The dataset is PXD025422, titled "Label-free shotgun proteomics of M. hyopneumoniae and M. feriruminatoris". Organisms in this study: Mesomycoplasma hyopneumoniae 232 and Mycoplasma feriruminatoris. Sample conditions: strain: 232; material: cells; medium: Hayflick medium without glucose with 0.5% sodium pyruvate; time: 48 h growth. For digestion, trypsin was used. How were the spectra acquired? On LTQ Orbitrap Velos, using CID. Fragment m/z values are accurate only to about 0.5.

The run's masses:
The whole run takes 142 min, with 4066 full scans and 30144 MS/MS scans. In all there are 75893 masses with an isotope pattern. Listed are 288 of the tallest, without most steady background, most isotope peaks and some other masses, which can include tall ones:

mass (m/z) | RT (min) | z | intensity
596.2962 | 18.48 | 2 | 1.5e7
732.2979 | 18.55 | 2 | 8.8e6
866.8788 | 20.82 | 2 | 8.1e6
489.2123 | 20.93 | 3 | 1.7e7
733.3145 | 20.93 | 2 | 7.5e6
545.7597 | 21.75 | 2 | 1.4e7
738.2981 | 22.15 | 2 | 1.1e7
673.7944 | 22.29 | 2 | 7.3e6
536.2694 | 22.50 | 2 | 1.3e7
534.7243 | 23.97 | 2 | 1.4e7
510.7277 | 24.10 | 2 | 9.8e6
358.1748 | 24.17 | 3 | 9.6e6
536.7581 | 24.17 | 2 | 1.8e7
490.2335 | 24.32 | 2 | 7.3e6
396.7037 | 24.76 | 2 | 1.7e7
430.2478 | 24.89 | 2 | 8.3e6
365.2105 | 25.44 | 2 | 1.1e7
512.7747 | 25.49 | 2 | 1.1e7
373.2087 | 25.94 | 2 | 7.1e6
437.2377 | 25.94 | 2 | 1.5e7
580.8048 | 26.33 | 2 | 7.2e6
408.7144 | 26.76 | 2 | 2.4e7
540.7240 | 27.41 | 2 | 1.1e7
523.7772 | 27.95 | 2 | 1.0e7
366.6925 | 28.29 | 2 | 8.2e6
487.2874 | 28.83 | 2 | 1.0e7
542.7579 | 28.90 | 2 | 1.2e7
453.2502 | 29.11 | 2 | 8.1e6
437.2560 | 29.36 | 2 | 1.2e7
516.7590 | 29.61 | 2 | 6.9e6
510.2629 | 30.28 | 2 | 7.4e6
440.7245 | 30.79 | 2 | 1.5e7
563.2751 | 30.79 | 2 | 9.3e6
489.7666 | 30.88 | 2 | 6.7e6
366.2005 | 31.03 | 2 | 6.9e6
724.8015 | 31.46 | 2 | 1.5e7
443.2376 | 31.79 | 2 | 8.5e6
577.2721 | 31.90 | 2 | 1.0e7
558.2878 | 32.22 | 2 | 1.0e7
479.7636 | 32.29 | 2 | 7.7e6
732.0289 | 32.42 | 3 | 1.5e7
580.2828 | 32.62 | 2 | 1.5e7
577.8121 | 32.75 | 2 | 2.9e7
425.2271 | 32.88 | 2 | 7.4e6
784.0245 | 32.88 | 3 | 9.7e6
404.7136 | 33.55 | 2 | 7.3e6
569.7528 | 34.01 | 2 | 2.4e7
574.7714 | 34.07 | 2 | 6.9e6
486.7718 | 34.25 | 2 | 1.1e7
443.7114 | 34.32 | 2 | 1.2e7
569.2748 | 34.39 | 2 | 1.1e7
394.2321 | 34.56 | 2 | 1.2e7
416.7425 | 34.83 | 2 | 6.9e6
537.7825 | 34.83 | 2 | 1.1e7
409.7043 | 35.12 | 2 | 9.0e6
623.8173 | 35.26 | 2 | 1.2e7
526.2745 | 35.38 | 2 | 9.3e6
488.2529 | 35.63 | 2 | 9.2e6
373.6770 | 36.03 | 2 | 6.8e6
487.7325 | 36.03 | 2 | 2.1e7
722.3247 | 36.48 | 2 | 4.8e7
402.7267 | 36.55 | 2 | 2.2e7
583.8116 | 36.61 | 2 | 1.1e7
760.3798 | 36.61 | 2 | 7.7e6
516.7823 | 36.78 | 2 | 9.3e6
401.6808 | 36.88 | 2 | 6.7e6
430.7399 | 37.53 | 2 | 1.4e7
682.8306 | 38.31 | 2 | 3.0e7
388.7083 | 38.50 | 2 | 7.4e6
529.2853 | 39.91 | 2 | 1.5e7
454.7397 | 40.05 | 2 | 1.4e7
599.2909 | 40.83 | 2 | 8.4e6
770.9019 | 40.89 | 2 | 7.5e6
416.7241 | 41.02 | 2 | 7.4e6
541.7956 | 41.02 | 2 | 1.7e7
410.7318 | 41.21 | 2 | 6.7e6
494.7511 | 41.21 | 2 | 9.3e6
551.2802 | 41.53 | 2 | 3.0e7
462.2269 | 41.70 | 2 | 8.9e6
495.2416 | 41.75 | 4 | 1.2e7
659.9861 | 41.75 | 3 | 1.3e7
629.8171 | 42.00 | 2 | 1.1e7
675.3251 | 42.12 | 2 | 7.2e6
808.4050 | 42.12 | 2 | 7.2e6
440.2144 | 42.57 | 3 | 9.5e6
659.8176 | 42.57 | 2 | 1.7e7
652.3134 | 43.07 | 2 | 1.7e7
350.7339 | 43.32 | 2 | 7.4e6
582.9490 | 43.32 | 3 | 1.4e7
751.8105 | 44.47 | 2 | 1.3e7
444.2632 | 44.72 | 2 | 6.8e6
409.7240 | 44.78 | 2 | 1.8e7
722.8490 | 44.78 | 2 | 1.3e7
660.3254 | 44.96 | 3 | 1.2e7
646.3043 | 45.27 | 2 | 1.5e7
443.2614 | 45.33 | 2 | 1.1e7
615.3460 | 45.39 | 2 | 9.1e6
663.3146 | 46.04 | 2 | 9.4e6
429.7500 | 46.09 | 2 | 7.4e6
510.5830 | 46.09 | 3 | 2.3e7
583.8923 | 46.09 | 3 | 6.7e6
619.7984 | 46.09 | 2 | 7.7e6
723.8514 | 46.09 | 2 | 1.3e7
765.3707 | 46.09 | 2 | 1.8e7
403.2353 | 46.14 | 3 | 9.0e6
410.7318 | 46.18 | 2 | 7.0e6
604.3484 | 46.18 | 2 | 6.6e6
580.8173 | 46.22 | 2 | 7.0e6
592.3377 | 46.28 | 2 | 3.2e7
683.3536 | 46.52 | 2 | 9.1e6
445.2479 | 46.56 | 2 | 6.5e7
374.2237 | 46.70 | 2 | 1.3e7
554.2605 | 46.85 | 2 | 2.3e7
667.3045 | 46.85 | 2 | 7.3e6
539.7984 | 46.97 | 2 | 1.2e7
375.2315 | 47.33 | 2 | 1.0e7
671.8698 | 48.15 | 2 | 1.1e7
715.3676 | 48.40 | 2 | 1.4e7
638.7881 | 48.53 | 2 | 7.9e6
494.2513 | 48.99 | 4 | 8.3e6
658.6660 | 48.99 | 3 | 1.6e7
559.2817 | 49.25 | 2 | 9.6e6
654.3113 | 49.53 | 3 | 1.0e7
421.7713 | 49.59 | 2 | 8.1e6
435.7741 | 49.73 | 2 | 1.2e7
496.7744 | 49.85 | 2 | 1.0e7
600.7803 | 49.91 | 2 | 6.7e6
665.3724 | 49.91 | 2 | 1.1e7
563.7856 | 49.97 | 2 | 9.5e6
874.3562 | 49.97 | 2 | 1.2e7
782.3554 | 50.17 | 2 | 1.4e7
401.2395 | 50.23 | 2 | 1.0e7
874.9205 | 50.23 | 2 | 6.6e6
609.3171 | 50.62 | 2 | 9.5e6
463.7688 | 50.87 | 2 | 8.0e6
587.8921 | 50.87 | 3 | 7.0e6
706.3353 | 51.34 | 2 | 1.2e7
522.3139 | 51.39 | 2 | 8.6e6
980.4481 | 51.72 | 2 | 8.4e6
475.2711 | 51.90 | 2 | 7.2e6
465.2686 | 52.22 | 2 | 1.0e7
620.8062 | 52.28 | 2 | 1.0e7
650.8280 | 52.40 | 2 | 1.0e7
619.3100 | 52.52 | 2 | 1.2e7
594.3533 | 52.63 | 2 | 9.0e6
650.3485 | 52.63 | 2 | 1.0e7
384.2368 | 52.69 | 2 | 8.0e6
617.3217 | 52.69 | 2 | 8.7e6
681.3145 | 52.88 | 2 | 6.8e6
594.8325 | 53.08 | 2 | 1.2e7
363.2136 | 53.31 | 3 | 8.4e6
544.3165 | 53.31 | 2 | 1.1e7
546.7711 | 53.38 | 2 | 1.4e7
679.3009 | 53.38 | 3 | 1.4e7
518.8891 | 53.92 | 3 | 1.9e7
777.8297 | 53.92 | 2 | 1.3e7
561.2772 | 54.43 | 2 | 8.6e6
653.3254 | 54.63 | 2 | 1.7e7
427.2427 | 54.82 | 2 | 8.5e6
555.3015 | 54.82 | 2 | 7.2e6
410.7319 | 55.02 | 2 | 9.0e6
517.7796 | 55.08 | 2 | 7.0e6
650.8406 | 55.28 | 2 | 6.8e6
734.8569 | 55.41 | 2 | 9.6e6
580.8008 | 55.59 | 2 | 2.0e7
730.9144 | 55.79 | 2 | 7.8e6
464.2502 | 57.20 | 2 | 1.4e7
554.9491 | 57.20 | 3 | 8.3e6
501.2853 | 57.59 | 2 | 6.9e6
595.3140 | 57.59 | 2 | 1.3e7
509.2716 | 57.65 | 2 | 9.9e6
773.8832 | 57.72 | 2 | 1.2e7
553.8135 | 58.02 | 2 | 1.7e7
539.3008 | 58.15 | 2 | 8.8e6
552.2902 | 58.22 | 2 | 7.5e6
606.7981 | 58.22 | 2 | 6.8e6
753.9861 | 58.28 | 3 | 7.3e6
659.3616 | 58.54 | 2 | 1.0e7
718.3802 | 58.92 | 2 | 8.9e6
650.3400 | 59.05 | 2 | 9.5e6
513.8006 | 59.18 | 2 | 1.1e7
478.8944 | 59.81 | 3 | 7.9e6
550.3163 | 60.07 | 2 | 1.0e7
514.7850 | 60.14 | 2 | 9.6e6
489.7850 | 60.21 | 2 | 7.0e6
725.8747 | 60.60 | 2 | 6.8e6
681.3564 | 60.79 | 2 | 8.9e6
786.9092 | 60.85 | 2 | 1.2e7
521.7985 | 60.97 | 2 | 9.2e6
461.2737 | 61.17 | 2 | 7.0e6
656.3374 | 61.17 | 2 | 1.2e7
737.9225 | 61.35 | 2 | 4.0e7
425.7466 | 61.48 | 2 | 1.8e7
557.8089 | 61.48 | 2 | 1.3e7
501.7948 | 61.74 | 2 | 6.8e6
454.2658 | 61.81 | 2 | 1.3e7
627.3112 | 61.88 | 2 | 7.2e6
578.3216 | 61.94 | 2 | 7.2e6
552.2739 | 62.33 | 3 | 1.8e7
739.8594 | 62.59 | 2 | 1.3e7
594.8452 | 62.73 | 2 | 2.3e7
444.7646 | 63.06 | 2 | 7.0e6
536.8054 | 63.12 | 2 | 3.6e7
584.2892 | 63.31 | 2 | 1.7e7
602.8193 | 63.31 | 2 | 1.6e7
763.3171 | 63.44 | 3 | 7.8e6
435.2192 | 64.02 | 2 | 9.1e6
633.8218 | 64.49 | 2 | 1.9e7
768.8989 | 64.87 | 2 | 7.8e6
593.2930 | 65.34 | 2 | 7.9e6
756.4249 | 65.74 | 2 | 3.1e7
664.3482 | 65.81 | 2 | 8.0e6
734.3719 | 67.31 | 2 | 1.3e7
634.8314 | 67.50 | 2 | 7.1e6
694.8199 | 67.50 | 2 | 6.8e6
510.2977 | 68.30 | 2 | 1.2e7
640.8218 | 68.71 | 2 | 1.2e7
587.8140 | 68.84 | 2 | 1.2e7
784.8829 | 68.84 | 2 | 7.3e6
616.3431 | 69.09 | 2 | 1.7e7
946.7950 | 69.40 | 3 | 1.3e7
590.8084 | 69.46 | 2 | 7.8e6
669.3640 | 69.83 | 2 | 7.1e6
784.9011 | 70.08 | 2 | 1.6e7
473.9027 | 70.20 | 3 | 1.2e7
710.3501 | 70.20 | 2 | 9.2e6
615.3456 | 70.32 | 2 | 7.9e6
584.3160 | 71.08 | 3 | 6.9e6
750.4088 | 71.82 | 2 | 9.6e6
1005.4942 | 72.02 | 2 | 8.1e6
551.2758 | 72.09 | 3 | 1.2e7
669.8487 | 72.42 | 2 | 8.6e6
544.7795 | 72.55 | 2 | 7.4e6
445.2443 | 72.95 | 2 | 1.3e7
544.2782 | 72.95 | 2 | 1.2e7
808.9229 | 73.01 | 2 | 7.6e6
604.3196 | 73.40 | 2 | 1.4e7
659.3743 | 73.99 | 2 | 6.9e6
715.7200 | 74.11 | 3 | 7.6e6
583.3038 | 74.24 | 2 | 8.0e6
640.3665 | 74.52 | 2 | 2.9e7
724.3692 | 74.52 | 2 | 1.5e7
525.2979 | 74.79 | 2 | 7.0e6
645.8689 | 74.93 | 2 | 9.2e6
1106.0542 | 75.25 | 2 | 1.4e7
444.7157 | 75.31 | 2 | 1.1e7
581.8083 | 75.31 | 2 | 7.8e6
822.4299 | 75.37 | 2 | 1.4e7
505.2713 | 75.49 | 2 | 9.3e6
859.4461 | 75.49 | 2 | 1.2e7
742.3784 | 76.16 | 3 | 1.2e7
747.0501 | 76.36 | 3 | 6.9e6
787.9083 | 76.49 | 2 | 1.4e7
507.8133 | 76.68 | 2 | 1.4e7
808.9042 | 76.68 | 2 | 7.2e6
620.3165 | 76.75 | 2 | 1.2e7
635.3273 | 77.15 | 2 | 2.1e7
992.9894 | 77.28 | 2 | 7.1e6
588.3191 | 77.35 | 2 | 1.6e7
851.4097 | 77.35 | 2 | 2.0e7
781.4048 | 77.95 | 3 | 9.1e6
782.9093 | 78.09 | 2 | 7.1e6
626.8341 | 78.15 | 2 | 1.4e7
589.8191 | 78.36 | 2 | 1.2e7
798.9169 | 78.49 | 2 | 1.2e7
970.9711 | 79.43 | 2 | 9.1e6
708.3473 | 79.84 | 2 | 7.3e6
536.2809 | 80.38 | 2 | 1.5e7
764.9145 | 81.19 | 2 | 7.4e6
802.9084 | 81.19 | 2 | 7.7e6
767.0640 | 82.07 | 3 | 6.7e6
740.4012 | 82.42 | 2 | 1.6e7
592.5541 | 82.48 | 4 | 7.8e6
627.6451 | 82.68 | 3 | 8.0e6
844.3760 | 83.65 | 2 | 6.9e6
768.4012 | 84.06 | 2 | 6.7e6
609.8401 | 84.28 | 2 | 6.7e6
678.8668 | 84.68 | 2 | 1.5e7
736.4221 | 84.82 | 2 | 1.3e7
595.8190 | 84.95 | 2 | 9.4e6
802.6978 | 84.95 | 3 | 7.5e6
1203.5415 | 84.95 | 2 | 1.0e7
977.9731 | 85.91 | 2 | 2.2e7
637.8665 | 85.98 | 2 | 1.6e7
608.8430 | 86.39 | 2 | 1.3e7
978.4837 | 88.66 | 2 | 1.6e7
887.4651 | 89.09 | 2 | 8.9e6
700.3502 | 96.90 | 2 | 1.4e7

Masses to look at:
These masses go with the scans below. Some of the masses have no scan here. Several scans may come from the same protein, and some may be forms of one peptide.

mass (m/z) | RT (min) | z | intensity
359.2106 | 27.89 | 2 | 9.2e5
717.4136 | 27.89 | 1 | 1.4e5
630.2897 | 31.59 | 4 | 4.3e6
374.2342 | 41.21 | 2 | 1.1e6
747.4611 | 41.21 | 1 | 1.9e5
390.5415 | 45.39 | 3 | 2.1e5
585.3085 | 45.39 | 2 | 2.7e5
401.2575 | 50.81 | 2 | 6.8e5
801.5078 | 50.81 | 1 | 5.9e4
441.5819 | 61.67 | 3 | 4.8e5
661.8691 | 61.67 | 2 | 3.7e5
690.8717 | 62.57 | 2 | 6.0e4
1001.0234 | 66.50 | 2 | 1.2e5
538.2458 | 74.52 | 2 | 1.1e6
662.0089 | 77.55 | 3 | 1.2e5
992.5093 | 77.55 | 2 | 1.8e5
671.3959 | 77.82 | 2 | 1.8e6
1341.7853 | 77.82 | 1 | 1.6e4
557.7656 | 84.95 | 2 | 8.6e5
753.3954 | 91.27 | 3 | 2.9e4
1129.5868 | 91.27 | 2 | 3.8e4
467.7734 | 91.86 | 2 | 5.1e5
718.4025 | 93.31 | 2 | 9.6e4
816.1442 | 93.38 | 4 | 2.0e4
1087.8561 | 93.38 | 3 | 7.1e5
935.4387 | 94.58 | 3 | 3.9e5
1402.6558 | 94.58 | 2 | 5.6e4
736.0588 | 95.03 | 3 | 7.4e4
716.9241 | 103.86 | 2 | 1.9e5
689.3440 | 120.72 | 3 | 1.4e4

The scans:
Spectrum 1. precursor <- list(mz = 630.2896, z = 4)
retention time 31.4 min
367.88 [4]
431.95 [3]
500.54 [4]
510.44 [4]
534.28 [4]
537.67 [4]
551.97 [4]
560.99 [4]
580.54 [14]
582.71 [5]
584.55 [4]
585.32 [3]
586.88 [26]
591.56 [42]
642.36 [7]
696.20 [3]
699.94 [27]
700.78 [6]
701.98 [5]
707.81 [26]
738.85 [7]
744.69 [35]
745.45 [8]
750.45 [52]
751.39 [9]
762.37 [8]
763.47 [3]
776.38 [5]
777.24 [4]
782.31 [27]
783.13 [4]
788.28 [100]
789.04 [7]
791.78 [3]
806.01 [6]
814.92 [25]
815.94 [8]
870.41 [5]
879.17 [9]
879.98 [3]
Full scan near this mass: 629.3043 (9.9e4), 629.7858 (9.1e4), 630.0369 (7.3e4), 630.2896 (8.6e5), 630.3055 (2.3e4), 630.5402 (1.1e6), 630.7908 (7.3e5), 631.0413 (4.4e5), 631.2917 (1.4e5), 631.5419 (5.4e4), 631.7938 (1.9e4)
Suggested sequence: not identified

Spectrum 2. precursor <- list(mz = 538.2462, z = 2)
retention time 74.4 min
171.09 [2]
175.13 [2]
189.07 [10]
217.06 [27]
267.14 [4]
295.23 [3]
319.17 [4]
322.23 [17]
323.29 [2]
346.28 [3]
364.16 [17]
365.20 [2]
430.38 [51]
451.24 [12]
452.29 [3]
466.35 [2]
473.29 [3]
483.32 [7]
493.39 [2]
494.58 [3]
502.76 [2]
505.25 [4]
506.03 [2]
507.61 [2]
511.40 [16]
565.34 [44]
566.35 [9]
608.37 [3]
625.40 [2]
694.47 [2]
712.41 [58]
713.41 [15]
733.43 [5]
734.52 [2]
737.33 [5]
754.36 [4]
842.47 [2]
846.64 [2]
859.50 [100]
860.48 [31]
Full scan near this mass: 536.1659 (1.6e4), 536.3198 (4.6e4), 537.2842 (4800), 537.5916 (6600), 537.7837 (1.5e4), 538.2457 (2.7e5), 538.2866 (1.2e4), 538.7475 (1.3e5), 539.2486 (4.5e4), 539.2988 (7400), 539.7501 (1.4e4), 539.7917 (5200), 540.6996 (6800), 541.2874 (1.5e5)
Suggested sequence: SEFFNEFR (confidence 99%)
Peak annotations:
175.13: y1+
189.07: a2+
217.06: b2+
322.23: y2+
346.28: b3-H2O+
364.16: b3+
365.20: b3+ isotope
430.38: y6++
451.24: y3+
452.29: y3+ isotope
483.32: a4+
493.39: b4-H2O+
511.40: b4+
565.34: y4+
566.35: y4+ isotope
608.37: b5-NH3+
625.40: b5+
712.41: y5+
713.41: y5+ isotope
737.33: b6-NH3+
754.36: b6+
842.47: y6-NH3+
859.50: y6+
860.48: y6+ isotope

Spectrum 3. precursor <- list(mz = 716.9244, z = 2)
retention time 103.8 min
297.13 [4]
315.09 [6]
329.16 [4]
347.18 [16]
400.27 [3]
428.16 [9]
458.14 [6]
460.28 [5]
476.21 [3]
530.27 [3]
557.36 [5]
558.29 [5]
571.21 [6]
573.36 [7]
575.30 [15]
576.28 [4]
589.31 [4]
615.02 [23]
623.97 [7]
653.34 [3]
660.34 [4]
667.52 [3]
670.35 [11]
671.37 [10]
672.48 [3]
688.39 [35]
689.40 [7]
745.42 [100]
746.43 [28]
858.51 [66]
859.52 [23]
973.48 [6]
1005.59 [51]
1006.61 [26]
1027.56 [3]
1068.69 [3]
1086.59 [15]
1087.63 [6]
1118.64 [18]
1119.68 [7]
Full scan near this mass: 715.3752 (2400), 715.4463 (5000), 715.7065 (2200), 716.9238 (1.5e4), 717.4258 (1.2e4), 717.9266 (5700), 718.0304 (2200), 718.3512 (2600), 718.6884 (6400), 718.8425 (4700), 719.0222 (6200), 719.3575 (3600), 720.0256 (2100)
Suggested sequence: VSQLFIGDLISLK (confidence 99%)
Peak annotations:
297.13: b3-H2O+
315.09: b3+
329.16: y3-H2O+
347.18: y3+
400.27: a4+
428.16: b4+
460.28: y4+
557.36: b5-H2O+
558.29: b5-NH3+
573.36: y5+
575.30: b5+
576.28: b5+ isotope
615.02: y11-H2O++
623.97: y11++
660.34: a6+
667.52: y12++
670.35: b6-H2O+ or y6-H2O+
688.39: y6+
689.40: y6+ isotope
745.42: y7+
746.43: y7+ isotope
858.51: y8+
859.52: y8+ isotope
973.48: b9+
1005.59: y9+
1006.61: y9+ isotope
1068.69: b10-H2O+
1086.59: b10+
1087.63: b10+ isotope
1118.64: y10+
1119.68: y10+ isotope

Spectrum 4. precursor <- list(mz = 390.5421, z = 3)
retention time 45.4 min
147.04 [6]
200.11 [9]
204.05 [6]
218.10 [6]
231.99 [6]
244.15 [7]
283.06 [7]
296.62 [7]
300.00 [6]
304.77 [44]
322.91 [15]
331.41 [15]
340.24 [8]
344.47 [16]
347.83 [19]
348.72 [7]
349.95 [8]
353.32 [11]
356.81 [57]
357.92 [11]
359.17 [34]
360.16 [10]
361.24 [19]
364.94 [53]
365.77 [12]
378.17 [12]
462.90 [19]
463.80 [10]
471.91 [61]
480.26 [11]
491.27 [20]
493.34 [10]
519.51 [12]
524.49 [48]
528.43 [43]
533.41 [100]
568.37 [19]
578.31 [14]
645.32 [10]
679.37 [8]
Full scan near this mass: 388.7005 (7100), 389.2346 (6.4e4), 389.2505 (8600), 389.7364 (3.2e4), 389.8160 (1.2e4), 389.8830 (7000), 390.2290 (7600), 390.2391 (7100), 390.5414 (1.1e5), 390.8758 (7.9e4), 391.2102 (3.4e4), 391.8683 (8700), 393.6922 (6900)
Suggested sequence: NLHLNSLC(+57.02)AK (confidence 99%)
Peak annotations:
147.04: y1+
200.11: a2+ or y2-H2O+
218.10: y2+
296.62: b5++
331.41: b6-H2O++
340.24: b6++
361.24: y3-NH3+
378.17: y3+
462.90: y8-H2O++
471.91: y8++
491.27: y4+
519.51: y9-H2O++
528.43: y9++
578.31: y5+
679.37: b6+

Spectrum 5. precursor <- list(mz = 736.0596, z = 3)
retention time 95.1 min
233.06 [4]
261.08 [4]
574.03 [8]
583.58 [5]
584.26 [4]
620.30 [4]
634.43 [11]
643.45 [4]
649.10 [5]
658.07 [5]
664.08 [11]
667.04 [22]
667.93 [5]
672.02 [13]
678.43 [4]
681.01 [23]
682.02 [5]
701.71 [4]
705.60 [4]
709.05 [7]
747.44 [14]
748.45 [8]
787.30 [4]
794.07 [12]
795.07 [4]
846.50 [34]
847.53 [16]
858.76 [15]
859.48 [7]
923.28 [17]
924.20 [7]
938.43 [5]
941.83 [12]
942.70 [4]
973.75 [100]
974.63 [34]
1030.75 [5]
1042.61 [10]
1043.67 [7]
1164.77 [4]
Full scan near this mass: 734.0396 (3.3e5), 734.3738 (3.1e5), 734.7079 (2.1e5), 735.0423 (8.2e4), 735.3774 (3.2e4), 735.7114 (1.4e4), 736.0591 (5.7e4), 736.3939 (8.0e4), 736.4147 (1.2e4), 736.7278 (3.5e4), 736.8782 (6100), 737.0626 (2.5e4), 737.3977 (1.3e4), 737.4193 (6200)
Suggested sequence: FLTEEIFHM(+15.99)PVVIINYPK (confidence 99%)
Peak annotations:
233.06: a2+
261.08: b2+
574.03: b9-H2O++
620.30: b5+
634.43: y5+
664.08: y11++
672.02: b11-H2O++
681.01: b11++
747.44: y6+
748.45: y6+ isotope
794.07: y13++
846.50: y7+
847.53: y7+ isotope
858.76: y14++
923.28: y15++
973.75: y16++
1042.61: y9+
1043.67: y9+ isotope
1164.77: b9+

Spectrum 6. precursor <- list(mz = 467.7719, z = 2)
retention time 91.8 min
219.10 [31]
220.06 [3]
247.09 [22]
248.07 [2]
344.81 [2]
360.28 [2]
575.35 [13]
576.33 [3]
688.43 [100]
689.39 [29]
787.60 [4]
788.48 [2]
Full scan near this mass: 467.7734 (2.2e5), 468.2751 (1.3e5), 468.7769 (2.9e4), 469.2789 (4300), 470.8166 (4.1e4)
Suggested sequence: FVIEWLK (confidence 99%)
Peak annotations:
219.10: a2+
247.09: b2+
360.28: b3+
575.35: y4+
576.33: y4+ isotope
688.43: y5+
689.39: y5+ isotope
787.60: y6+
788.48: b6+

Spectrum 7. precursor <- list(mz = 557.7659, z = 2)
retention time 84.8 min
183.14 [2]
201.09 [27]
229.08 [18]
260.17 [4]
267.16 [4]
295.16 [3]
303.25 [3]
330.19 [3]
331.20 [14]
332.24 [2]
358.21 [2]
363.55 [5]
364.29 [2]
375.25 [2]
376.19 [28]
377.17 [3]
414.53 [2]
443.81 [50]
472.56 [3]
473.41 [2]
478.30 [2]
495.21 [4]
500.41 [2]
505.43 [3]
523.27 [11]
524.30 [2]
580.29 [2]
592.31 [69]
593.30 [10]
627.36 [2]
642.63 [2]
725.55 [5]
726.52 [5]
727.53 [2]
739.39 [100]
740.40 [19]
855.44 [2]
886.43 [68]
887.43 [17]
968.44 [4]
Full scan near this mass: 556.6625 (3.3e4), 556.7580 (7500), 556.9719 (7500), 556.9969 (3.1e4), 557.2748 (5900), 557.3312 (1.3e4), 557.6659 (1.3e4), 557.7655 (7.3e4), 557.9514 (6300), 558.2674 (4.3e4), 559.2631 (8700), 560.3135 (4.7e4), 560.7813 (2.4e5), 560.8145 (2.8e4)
Suggested sequence: DLFFGC(+57.02)DLK (confidence 99%)
Peak annotations:
201.09: a2+
229.08: b2+
260.17: y2+
375.25: y3+
376.19: b3+
377.17: b3+ isotope
443.81: y7++
495.21: a4+
523.27: b4+
524.30: b4+ isotope
580.29: b5+
592.31: y5+
593.30: y5+ isotope
739.39: y6+
855.44: b7+
886.43: y7+
887.43: y7+ isotope
968.44: b8+

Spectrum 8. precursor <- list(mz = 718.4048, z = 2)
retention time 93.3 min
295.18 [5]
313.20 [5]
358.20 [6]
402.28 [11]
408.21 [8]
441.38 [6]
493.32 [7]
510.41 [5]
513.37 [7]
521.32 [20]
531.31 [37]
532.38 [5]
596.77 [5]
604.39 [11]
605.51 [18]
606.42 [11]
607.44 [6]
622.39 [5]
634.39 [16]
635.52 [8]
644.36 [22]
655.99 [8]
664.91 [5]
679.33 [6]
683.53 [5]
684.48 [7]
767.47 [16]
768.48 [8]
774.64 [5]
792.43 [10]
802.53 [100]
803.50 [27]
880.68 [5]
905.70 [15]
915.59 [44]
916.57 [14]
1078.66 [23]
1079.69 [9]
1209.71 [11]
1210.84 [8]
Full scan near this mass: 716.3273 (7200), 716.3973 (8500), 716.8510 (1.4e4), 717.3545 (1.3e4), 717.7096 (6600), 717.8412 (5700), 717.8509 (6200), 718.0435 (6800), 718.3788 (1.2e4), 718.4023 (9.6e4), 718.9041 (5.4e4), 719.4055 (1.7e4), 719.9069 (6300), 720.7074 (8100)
Suggested sequence: LLMYITGIENIR (confidence 99%)
Peak annotations:
358.20: b3+
402.28: y3+
493.32: a4+
513.37: y4-H2O+
521.32: b4+
531.31: y4+
532.38: y4+ isotope
605.51: y10++
634.39: b5+
635.52: b5+ isotope
644.36: y5+
683.53: y6-H2O+
684.48: y6-NH3+
792.43: b7+
802.53: y7+
803.50: y7+ isotope
905.70: b8+
915.59: y8+
916.57: y8+ isotope
1078.66: y9+
1079.69: y9+ isotope
1209.71: y10+
1210.84: y10+ isotope

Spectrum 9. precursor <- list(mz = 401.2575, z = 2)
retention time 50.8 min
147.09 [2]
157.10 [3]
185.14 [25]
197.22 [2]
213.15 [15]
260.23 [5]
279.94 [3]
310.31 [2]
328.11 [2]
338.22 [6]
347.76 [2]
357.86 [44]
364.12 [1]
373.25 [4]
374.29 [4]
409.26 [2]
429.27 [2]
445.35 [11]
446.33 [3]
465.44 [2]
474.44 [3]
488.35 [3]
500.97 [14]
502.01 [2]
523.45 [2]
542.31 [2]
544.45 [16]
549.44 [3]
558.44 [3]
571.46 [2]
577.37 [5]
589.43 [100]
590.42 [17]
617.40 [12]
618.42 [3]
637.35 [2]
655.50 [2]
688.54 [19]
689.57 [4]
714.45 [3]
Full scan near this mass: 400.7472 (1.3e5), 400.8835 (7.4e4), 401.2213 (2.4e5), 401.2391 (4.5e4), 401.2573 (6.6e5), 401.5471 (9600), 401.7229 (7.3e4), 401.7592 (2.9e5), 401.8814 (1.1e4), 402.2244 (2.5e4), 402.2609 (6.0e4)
Suggested sequence: IVDTILK (confidence 99%)
Peak annotations:
147.09: y1+
185.14: a2+
213.15: b2+
260.23: y2+
373.25: y3+
429.27: b4+
474.44: y4+
542.31: b5+
571.46: y5-H2O+
589.43: y5+
590.42: y5+ isotope
655.50: b6+
688.54: y6+
689.57: y6+ isotope

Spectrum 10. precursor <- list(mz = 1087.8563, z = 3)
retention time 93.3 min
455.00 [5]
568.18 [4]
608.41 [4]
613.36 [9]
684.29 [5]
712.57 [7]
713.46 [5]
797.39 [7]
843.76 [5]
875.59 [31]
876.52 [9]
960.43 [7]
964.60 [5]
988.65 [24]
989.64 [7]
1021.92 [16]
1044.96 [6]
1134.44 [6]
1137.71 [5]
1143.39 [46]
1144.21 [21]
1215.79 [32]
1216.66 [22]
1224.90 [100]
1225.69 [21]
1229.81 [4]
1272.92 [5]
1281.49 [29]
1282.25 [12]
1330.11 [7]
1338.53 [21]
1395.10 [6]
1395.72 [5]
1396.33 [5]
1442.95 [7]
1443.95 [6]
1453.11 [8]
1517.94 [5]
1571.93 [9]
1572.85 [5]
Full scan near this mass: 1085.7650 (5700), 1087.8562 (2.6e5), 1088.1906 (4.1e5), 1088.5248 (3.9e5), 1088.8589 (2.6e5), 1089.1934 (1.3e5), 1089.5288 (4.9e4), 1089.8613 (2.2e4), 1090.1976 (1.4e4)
Suggested sequence: LDEDNNLYNENDQIENINLLYVHSIEK (confidence 99%)
Peak annotations:
608.41: y10++
613.36: y5+
684.29: b6-NH3+
712.57: y6+
797.39: b7-NH3+
875.59: y7+
876.52: y7+ isotope
960.43: b8-NH3+
964.60: y16++
988.65: y8+
989.64: y8+ isotope
1021.92: y17++
1137.71: b19++
1143.39: y19++
1215.79: y10+
1216.66: y10+ isotope
1224.90: y20++
1281.49: y21++
1338.53: y22++
1442.95: y12+
1453.11: y24++
1571.93: y13+
1572.85: y13+ isotope

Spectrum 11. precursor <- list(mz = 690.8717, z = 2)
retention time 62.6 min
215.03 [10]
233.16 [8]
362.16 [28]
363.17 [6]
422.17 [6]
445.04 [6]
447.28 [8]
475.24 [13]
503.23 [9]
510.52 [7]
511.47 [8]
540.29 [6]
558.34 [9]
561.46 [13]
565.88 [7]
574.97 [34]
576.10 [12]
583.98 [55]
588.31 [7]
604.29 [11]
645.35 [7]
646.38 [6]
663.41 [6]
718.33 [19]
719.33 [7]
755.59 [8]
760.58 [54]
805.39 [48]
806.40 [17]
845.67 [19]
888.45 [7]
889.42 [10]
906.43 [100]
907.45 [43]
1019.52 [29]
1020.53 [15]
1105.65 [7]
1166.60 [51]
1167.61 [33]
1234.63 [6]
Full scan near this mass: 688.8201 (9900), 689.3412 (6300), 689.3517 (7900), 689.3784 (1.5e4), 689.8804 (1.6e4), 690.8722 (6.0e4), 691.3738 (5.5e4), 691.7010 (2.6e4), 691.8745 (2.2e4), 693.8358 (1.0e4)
Suggested sequence: TIFITSNTNLEK (confidence 99%)
Peak annotations:
215.03: b2+
362.16: b3+
363.17: b3+ isotope
447.28: a4+
475.24: b4+
503.23: y4+
510.52: y9++
558.34: b5-H2O+
574.97: y10-H2O++
583.98: y10++
604.29: y5+
645.35: b6-H2O+
663.41: b6+
718.33: y6+
719.33: y6+ isotope
805.39: y7+
806.40: y7+ isotope
888.45: y8-H2O+
889.42: y8-NH3+
906.43: y8+
907.45: y8+ isotope
1019.52: y9+
1020.53: y9+ isotope
1105.65: b10+
1166.60: y10+
1167.61: y10+ isotope
1234.63: b11+

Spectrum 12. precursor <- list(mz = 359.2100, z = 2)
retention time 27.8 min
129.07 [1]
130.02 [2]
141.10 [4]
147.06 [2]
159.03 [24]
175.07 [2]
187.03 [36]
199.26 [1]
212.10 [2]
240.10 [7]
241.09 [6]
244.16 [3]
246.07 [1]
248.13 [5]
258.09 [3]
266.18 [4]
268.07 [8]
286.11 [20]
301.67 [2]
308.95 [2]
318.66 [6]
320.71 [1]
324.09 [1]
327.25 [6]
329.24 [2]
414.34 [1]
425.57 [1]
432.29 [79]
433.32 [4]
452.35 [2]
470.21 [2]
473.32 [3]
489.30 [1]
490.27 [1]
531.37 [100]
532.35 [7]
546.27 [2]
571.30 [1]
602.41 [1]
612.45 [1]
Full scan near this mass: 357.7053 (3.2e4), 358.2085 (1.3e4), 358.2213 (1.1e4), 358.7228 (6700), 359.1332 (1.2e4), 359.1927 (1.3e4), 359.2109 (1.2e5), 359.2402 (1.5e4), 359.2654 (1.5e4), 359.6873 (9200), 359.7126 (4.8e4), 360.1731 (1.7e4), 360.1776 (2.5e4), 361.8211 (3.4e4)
Suggested sequence: DAVALTK (confidence 99%)
Peak annotations:
147.06: y1+
159.03: a2+
187.03: b2+
248.13: y2+
258.09: a3+
266.18: y5++
268.07: b3-H2O+
286.11: b3+
432.29: y4+
433.32: y4+ isotope
470.21: b5+
531.37: y5+
532.35: y5+ isotope

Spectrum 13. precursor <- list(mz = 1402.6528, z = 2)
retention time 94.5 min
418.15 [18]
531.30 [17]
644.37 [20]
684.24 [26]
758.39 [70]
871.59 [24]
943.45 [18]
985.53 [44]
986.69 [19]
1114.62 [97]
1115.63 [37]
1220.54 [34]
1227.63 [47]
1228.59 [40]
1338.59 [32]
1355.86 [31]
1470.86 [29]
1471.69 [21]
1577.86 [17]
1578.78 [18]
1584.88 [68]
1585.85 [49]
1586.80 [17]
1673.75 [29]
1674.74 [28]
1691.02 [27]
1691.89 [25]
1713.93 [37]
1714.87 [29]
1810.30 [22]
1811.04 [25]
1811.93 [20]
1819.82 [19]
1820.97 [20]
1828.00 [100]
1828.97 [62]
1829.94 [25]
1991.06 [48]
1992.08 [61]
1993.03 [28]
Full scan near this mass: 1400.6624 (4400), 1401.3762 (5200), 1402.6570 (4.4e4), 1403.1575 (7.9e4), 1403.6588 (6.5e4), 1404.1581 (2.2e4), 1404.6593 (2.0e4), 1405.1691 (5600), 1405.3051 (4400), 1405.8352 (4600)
Relative to scan 10, this peptide measures about 457.26 Da lighter. Moved by the same mass: scan 10's y7+ to 418.15 (y3+ here), y8+ to 531.30 (y4+ here), y10+ to 758.39 (y6+ here), y12+ to 985.53 (y8+ here), y13+ to 1114.62 (y9+ here).
Suggested sequence: LDEDNNLYNENDQIENINLLYVH (confidence 99%)
Peak annotations:
418.15: y3+
531.30: y4+
644.37: y5+
684.24: b6-NH3+
758.39: y6+
871.59: y7+
985.53: y8+
986.69: y8+ isotope
1114.62: y9+
1115.63: y9+ isotope
1220.54: b10+
1227.63: y10+
1228.59: y10+ isotope
1355.86: y11+
1470.86: y12+
1471.69: y12+ isotope
1577.86: b13+
1578.78: b13+ isotope
1584.88: y13+
1585.85: y13+ isotope
1673.75: b14-NH3+
1674.74: b14-NH3+ isotope
1713.93: y14+
1714.87: y14+ isotope
1819.82: b15+
1820.97: b15+ isotope
1828.00: y15+
1828.97: y15+ isotope
1991.06: y16+
1992.08: y16+ isotope

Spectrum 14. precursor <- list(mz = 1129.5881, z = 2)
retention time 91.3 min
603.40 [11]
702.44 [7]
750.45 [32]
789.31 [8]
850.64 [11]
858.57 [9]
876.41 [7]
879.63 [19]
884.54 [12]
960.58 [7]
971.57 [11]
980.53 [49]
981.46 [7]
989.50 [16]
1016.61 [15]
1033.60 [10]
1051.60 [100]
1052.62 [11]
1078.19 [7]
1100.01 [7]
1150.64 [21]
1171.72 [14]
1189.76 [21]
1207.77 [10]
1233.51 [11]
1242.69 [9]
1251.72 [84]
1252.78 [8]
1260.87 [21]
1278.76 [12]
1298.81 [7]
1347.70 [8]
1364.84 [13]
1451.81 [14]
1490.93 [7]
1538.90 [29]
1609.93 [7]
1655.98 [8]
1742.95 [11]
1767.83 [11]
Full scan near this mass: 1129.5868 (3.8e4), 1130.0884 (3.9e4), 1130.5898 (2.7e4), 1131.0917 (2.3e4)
Suggested sequence: IITYGTASSITVATEFSNNLR (confidence 99%)
Peak annotations:
603.40: y5+
702.44: b7-H2O+
750.45: y6+
876.41: b9-H2O+
879.63: y7+
884.54: y17++
980.53: y8+
981.46: y8+ isotope
989.50: b10-H2O+
1016.61: y19++
1033.60: y9-H2O+
1051.60: y9+
1052.62: y9+ isotope
1150.64: y10+
1189.76: b12-H2O+
1207.77: b12+
1251.72: y11+
1252.78: y11+ isotope
1260.87: b13-H2O+
1278.76: b13+
1347.70: y12-NH3+
1364.84: y12+
1451.81: y13+
1490.93: b15-H2O+
1538.90: y14+
1609.93: y15+
1655.98: b16+
1742.95: b17+
1767.83: y17+

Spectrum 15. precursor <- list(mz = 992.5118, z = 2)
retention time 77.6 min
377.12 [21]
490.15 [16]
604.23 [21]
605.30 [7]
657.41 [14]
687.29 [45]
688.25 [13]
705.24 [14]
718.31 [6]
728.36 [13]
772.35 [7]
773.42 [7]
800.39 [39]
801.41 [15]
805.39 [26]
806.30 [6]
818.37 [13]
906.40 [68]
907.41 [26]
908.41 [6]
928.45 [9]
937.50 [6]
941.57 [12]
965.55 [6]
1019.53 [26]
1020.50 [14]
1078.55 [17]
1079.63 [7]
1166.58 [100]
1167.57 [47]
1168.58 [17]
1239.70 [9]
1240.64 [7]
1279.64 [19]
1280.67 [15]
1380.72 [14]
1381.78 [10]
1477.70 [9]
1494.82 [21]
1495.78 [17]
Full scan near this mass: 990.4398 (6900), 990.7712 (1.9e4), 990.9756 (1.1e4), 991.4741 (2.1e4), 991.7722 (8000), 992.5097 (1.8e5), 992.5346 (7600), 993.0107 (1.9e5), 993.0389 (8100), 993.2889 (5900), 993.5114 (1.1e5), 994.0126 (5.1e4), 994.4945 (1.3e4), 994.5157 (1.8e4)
Against scan 11, the neutral mass is about 603.28 Da heavier. The peaks in common include that scan's y6+, y7+, y8+, y9+ and y10+. Shifted by that mass: that scan's b2+ to 818.37 (b7+ here), b3+ to 965.55 (b8+ here), b4+ to 1078.55 (b9+ here).
Suggested sequence: (-17.03)-QHQINTIFITSNTNLEK (confidence 99%)
Peak annotations:
377.12: b3+
490.15: b4+
604.23: b5+ or y5+
687.29: b6-H2O+
705.24: b6+
718.31: y6+
800.39: b7-H2O+
805.39: y7+
806.30: y7+ isotope
818.37: b7+
906.40: y8+
907.41: y8+ isotope
965.55: b8+
1019.53: y9+
1020.50: y9+ isotope
1078.55: b9+
1079.63: b9+ isotope
1166.58: y10+
1167.57: y10+ isotope
1279.64: y11+
1280.67: y11+ isotope
1380.72: y12+
1381.78: y12+ isotope
1477.70: y13-NH3+
1494.82: y13+
1495.78: y13+ isotope

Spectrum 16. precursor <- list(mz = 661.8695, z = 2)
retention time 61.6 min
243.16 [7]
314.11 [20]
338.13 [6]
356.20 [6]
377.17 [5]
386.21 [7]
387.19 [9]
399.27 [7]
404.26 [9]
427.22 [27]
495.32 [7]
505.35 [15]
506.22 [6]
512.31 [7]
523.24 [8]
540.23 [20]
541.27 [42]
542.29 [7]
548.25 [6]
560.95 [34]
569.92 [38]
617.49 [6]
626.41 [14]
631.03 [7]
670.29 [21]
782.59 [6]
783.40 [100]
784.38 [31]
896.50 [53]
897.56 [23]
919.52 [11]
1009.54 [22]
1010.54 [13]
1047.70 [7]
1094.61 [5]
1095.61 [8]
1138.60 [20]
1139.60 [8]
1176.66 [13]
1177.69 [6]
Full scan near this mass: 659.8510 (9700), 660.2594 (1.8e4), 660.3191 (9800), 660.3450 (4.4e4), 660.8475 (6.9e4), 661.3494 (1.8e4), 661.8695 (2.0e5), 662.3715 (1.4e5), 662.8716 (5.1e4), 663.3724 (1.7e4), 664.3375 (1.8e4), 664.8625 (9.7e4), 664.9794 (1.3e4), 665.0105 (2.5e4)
Suggested sequence: AIELLLEHQEK (confidence 99%)
Peak annotations:
314.11: b3+
386.21: y3-H2O+
387.19: y3-NH3+
399.27: a4+
404.26: y3+
427.22: b4+
505.35: y8++
512.31: a5+
523.24: y4-H2O+
540.23: b5+
541.27: y4+
542.29: y4+ isotope
560.95: y9-H2O++
569.92: y9++
617.49: y10-H2O++
626.41: y10++
670.29: y5+
782.59: b7+
783.40: y6+
784.38: y6+ isotope
896.50: y7+
897.56: y7+ isotope
919.52: b8+
1009.54: y8+
1010.54: y8+ isotope
1047.70: b9+
1138.60: y9+
1139.60: y9+ isotope
1176.66: b10+
1177.69: b10+ isotope

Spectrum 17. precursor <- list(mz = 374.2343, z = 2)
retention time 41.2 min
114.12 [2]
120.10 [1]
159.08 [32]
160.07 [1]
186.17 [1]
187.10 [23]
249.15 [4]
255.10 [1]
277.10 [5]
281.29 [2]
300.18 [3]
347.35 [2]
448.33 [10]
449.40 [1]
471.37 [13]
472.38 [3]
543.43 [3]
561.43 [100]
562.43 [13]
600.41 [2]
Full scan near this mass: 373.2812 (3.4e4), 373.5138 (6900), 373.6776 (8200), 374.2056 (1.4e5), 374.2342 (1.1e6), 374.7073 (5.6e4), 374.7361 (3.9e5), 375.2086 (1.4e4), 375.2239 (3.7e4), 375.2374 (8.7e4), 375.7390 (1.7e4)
Suggested sequence: SVLTISK (confidence 95%)
Peak annotations:
159.08: a2+
187.10: b2+
300.18: b3+
448.33: y4+
449.40: y4+ isotope
543.43: y5-H2O+
561.43: y5+
562.43: y5+ isotope

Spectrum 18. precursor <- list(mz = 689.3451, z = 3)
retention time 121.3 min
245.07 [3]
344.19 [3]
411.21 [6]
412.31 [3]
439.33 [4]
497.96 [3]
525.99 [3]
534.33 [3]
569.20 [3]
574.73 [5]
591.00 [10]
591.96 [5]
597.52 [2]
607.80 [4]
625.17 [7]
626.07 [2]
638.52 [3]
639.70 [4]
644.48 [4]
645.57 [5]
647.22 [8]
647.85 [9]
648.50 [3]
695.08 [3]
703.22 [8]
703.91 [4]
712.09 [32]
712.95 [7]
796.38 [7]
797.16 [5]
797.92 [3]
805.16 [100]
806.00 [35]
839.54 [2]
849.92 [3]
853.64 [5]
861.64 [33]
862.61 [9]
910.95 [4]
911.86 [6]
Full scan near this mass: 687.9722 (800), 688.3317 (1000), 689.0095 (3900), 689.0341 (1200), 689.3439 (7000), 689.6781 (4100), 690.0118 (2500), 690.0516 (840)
Suggested sequence: not identified

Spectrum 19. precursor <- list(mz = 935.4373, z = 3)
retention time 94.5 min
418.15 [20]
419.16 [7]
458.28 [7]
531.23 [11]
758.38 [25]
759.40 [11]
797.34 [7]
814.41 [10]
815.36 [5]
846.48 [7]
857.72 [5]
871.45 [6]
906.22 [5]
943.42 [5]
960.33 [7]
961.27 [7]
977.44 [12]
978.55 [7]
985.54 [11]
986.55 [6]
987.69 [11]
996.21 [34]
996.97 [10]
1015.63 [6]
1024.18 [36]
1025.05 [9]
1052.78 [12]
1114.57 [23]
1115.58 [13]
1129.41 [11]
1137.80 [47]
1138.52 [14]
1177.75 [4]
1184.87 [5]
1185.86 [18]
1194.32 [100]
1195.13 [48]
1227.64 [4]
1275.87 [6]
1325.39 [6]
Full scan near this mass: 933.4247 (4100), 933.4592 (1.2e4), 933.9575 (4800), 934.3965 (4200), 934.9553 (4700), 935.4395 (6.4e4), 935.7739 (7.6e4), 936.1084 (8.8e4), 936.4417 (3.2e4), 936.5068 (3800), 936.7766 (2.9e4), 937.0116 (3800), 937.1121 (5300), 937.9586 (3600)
Same neutral mass as scan 13, in a different charge state and at about the same time. Recurring here: scan 13's y3+, y4+, y6+, y7+, y8+, y9+ and y10+.
Suggested sequence: LDEDNNLYNENDQIENINLLYVH (confidence 99%)
Peak annotations:
418.15: y3+
419.16: y3+ isotope
531.23: y4+
758.38: y6+
759.40: y6+ isotope
797.34: b7-NH3+
814.41: b7+
815.36: b7+ isotope
857.72: y14++
871.45: y7+
960.33: b8-NH3+
977.44: b8+
978.55: b8+ isotope
985.54: y8+
986.55: y8+ isotope
996.21: y16++
1024.18: b17++
1052.78: y17++
1114.57: y9+
1115.58: y9+ isotope
1137.80: b19++
1194.32: b20++
1227.64: y10+
1325.39: b22++

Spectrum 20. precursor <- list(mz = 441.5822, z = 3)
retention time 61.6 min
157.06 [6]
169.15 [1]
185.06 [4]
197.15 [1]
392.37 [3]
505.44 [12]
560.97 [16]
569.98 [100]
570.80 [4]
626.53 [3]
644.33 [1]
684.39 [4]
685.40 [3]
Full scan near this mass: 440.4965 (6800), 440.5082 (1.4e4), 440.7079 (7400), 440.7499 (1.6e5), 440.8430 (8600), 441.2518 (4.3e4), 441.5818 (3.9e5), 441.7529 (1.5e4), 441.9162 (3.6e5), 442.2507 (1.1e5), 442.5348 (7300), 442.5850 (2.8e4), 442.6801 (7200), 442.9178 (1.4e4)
The same neutral mass as scan 16, at another charge and at about the same time. The peaks in common include that scan's y8++, y9++ and y10++.
Suggested sequence: AIELLLEHQEK (confidence 90%)
Peak annotations:
157.06: a2+
185.06: b2+
392.37: y6++
505.44: y8++
560.97: y9-H2O++
569.98: y9++
626.53: y10++

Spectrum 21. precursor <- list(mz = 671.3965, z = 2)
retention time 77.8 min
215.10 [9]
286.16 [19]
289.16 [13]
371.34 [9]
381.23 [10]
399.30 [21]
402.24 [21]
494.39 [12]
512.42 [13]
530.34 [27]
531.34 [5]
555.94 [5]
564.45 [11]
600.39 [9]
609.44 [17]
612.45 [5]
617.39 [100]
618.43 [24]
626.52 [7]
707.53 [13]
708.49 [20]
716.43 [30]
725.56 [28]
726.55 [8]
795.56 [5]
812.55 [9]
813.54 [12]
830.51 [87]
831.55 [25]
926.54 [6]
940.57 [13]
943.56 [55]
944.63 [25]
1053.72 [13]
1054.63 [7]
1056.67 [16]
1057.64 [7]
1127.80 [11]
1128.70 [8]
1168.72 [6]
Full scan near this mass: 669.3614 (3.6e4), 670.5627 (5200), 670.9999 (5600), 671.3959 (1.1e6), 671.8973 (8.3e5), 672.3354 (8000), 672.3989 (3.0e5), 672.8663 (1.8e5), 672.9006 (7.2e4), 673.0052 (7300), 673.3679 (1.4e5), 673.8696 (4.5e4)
Suggested sequence: TLAILNVSQINR (confidence 99%)
Peak annotations:
215.10: b2+
286.16: b3+
289.16: y2+
371.34: a4+
381.23: b4-H2O+
399.30: b4+
402.24: y3+
494.39: b5-H2O+
512.42: b5+
530.34: y4+
531.34: y4+ isotope
564.45: y10++
600.39: y5-NH3+
609.44: b6-NH3+
617.39: y5+
618.43: y5+ isotope
626.52: b6+
707.53: b7-H2O+
708.49: b7-NH3+
716.43: y6+
725.56: b7+
726.55: b7+ isotope
795.56: b8-NH3+
812.55: b8+
813.54: y7-NH3+
830.51: y7+
831.55: y7+ isotope
926.54: y8-NH3+
940.57: b9+
943.56: y8+
944.63: y8+ isotope
1053.72: b10+
1054.63: b10+ isotope
1056.67: y9+
1057.64: y9+ isotope
1127.80: y10+
1128.70: y10+ isotope

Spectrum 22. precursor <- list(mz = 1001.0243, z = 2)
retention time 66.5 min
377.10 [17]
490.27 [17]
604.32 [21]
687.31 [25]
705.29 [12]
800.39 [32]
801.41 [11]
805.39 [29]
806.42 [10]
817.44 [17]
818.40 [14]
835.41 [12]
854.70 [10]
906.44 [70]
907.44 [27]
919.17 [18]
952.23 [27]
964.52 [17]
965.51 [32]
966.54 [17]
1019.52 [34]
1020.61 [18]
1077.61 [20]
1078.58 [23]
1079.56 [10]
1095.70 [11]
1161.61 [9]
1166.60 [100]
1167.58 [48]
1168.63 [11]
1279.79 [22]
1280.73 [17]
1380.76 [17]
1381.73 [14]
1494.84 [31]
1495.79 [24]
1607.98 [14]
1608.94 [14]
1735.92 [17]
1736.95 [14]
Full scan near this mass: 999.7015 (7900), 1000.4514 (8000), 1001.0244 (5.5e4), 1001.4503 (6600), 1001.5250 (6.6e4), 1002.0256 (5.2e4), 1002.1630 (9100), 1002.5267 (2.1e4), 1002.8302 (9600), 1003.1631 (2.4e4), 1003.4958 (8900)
Compared with scan 15, the neutral mass is about 17.03 Da heavier. Recurring here: scan 15's y7+, y8+, y9+, y10+, y11+, y12+ and y13+. Shifted by that mass: that scan's b7+ to 835.41, b9+ to 1095.70.
Suggested sequence: QHQINTIFITSNTNLEK (confidence 99%)
Peak annotations:
377.10: b3-NH3+
490.27: b4-NH3+
604.32: y5+ or b5-NH3+
705.29: b6-NH3+
805.39: y7+
806.42: y7+ isotope
817.44: b7-H2O+
835.41: b7+
906.44: y8+
907.44: y8+ isotope
964.52: b8-H2O+
965.51: b8-NH3+
966.54: b8-NH3+ isotope
1019.52: y9+
1020.61: y9+ isotope
1077.61: b9-H2O+
1078.58: b9-NH3+
1079.56: b9-NH3+ isotope
1095.70: b9+
1166.60: y10+
1167.58: y10+ isotope
1279.79: y11+
1280.73: y11+ isotope
1380.76: y12+
1381.73: y12+ isotope
1494.84: y13+
1495.79: y13+ isotope
1607.98: y14+
1608.94: y14+ isotope
1735.92: y15+
1736.95: y15+ isotope

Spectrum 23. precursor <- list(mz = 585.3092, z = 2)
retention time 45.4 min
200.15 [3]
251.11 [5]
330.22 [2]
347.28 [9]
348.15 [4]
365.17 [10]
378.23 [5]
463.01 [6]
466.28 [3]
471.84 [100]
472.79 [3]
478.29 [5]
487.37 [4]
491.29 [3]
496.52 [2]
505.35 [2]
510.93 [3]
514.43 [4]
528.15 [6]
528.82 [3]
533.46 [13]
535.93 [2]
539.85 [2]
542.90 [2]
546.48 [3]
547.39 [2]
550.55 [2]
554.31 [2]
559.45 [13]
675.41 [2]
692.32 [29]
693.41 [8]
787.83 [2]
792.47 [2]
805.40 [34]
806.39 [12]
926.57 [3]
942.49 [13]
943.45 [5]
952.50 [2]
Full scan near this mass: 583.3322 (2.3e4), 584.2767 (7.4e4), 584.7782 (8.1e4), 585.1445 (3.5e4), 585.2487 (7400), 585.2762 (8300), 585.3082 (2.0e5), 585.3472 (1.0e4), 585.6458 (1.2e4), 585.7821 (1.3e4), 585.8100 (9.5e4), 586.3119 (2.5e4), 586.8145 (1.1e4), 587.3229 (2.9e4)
Same neutral mass as scan 4, at another charge and at about the same time. Shared peaks include that scan's y3+, y4+ and y8++.
Suggested sequence: NLHLNSLC(+57.02)AK (confidence 99%)
Peak annotations:
347.28: b3-H2O+
365.17: b3+
378.23: y3+
471.84: y8++
478.29: b4+
491.29: y4+
692.32: y6+
693.41: y6+ isotope
792.47: b7+
805.40: y7+
806.39: y7+ isotope
942.49: y8+
943.45: y8+ isotope
952.50: b8+

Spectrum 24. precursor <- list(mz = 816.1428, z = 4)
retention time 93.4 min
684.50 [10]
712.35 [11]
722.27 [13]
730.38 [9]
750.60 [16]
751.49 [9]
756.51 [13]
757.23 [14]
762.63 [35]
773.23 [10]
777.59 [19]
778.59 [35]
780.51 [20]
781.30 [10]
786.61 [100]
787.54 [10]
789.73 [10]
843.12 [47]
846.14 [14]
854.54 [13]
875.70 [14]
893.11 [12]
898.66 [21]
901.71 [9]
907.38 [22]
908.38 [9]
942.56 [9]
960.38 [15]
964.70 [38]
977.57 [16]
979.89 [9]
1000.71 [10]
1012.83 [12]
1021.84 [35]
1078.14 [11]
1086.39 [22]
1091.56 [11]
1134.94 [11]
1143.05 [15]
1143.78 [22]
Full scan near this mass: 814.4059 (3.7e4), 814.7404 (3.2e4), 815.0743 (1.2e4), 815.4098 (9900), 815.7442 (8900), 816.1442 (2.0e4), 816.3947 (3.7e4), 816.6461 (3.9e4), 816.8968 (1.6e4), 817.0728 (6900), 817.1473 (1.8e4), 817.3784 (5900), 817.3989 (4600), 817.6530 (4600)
Same neutral mass as scan 10, in a different charge state and at about the same time. Recurring here: scan 10's y6+, y7+, y16++ and y17++.
Suggested sequence: LDEDNNLYNENDQIENINLLYVHSIEK (confidence 90%)
Peak annotations:
712.35: y6+
762.63: y19+++
786.61: y13++
789.73: b13++
843.12: y14++
846.14: b14++
875.70: y7+
907.38: y15++
964.70: y16++
977.57: b8+
1021.84: y17++
1086.39: y18++
1091.56: b9+

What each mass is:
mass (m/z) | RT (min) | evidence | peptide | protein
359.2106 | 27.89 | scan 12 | DAVALTK | mhp101
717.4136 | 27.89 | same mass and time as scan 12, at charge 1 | DAVALTK | mhp101
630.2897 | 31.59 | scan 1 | unknown | -
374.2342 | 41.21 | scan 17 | SVLTISK | mhp101
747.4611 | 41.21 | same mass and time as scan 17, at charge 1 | SVLTISK | mhp101
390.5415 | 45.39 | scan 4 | NLHLNSLC(+57.02)AK | mhp101
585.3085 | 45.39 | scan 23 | NLHLNSLC(+57.02)AK | mhp101
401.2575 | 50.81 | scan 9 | IVDTILK | mhp101
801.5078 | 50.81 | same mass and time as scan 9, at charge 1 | IVDTILK | mhp101
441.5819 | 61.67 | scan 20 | AIELLLEHQEK | asnS
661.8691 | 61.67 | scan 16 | AIELLLEHQEK | asnS
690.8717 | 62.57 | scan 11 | TIFITSNTNLEK | mhp101
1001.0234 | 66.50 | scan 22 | QHQINTIFITSNTNLEK | mhp101
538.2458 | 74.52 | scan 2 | SEFFNEFR | mhp101
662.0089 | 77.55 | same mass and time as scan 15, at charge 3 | (-17.03)-QHQINTIFITSNTNLEK | mhp101
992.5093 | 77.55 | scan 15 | (-17.03)-QHQINTIFITSNTNLEK | mhp101
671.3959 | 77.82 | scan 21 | TLAILNVSQINR | mhp101
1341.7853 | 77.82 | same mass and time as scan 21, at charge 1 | TLAILNVSQINR | mhp101
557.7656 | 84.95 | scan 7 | DLFFGC(+57.02)DLK | asnS
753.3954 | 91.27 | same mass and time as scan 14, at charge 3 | IITYGTASSITVATEFSNNLR | mhp101
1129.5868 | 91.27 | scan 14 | IITYGTASSITVATEFSNNLR | mhp101
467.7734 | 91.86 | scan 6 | FVIEWLK | mhp101
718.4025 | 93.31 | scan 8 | LLMYITGIENIR | asnS
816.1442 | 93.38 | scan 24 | LDEDNNLYNENDQIENINLLYVHSIEK | mhp101
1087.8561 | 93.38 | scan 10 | LDEDNNLYNENDQIENINLLYVHSIEK | mhp101
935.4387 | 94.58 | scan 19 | LDEDNNLYNENDQIENINLLYVH | mhp101
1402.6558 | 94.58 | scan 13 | LDEDNNLYNENDQIENINLLYVH | mhp101
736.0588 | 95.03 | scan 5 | FLTEEIFHM(+15.99)PVVIINYPK | asnS
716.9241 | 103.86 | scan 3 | VSQLFIGDLISLK | mhp101
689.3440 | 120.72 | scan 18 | unknown | -

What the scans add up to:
- Scans 2, 3, 4, 6, 9, 10, 11, 12, 13, 14, 15, 17, 19, 21, 22, 23 and 24: 13 peptides of Transcriptional regulator (mhp101, Q601V0, Mesomycoplasma hyopneumoniae). These scans cover residues 2-8, 67-119, 123-153, 181-187, 191-207, 232-244 and 254-261 of its 271 residues.
- Scans 5, 7, 8, 16 and 20: 4 peptides of Asparagine--tRNA ligase (asnS, Q600N9, Mesomycoplasma hyopneumoniae). These scans cover residues 298-308, 313-321, 327-344 and 424-435 of its 449 residues.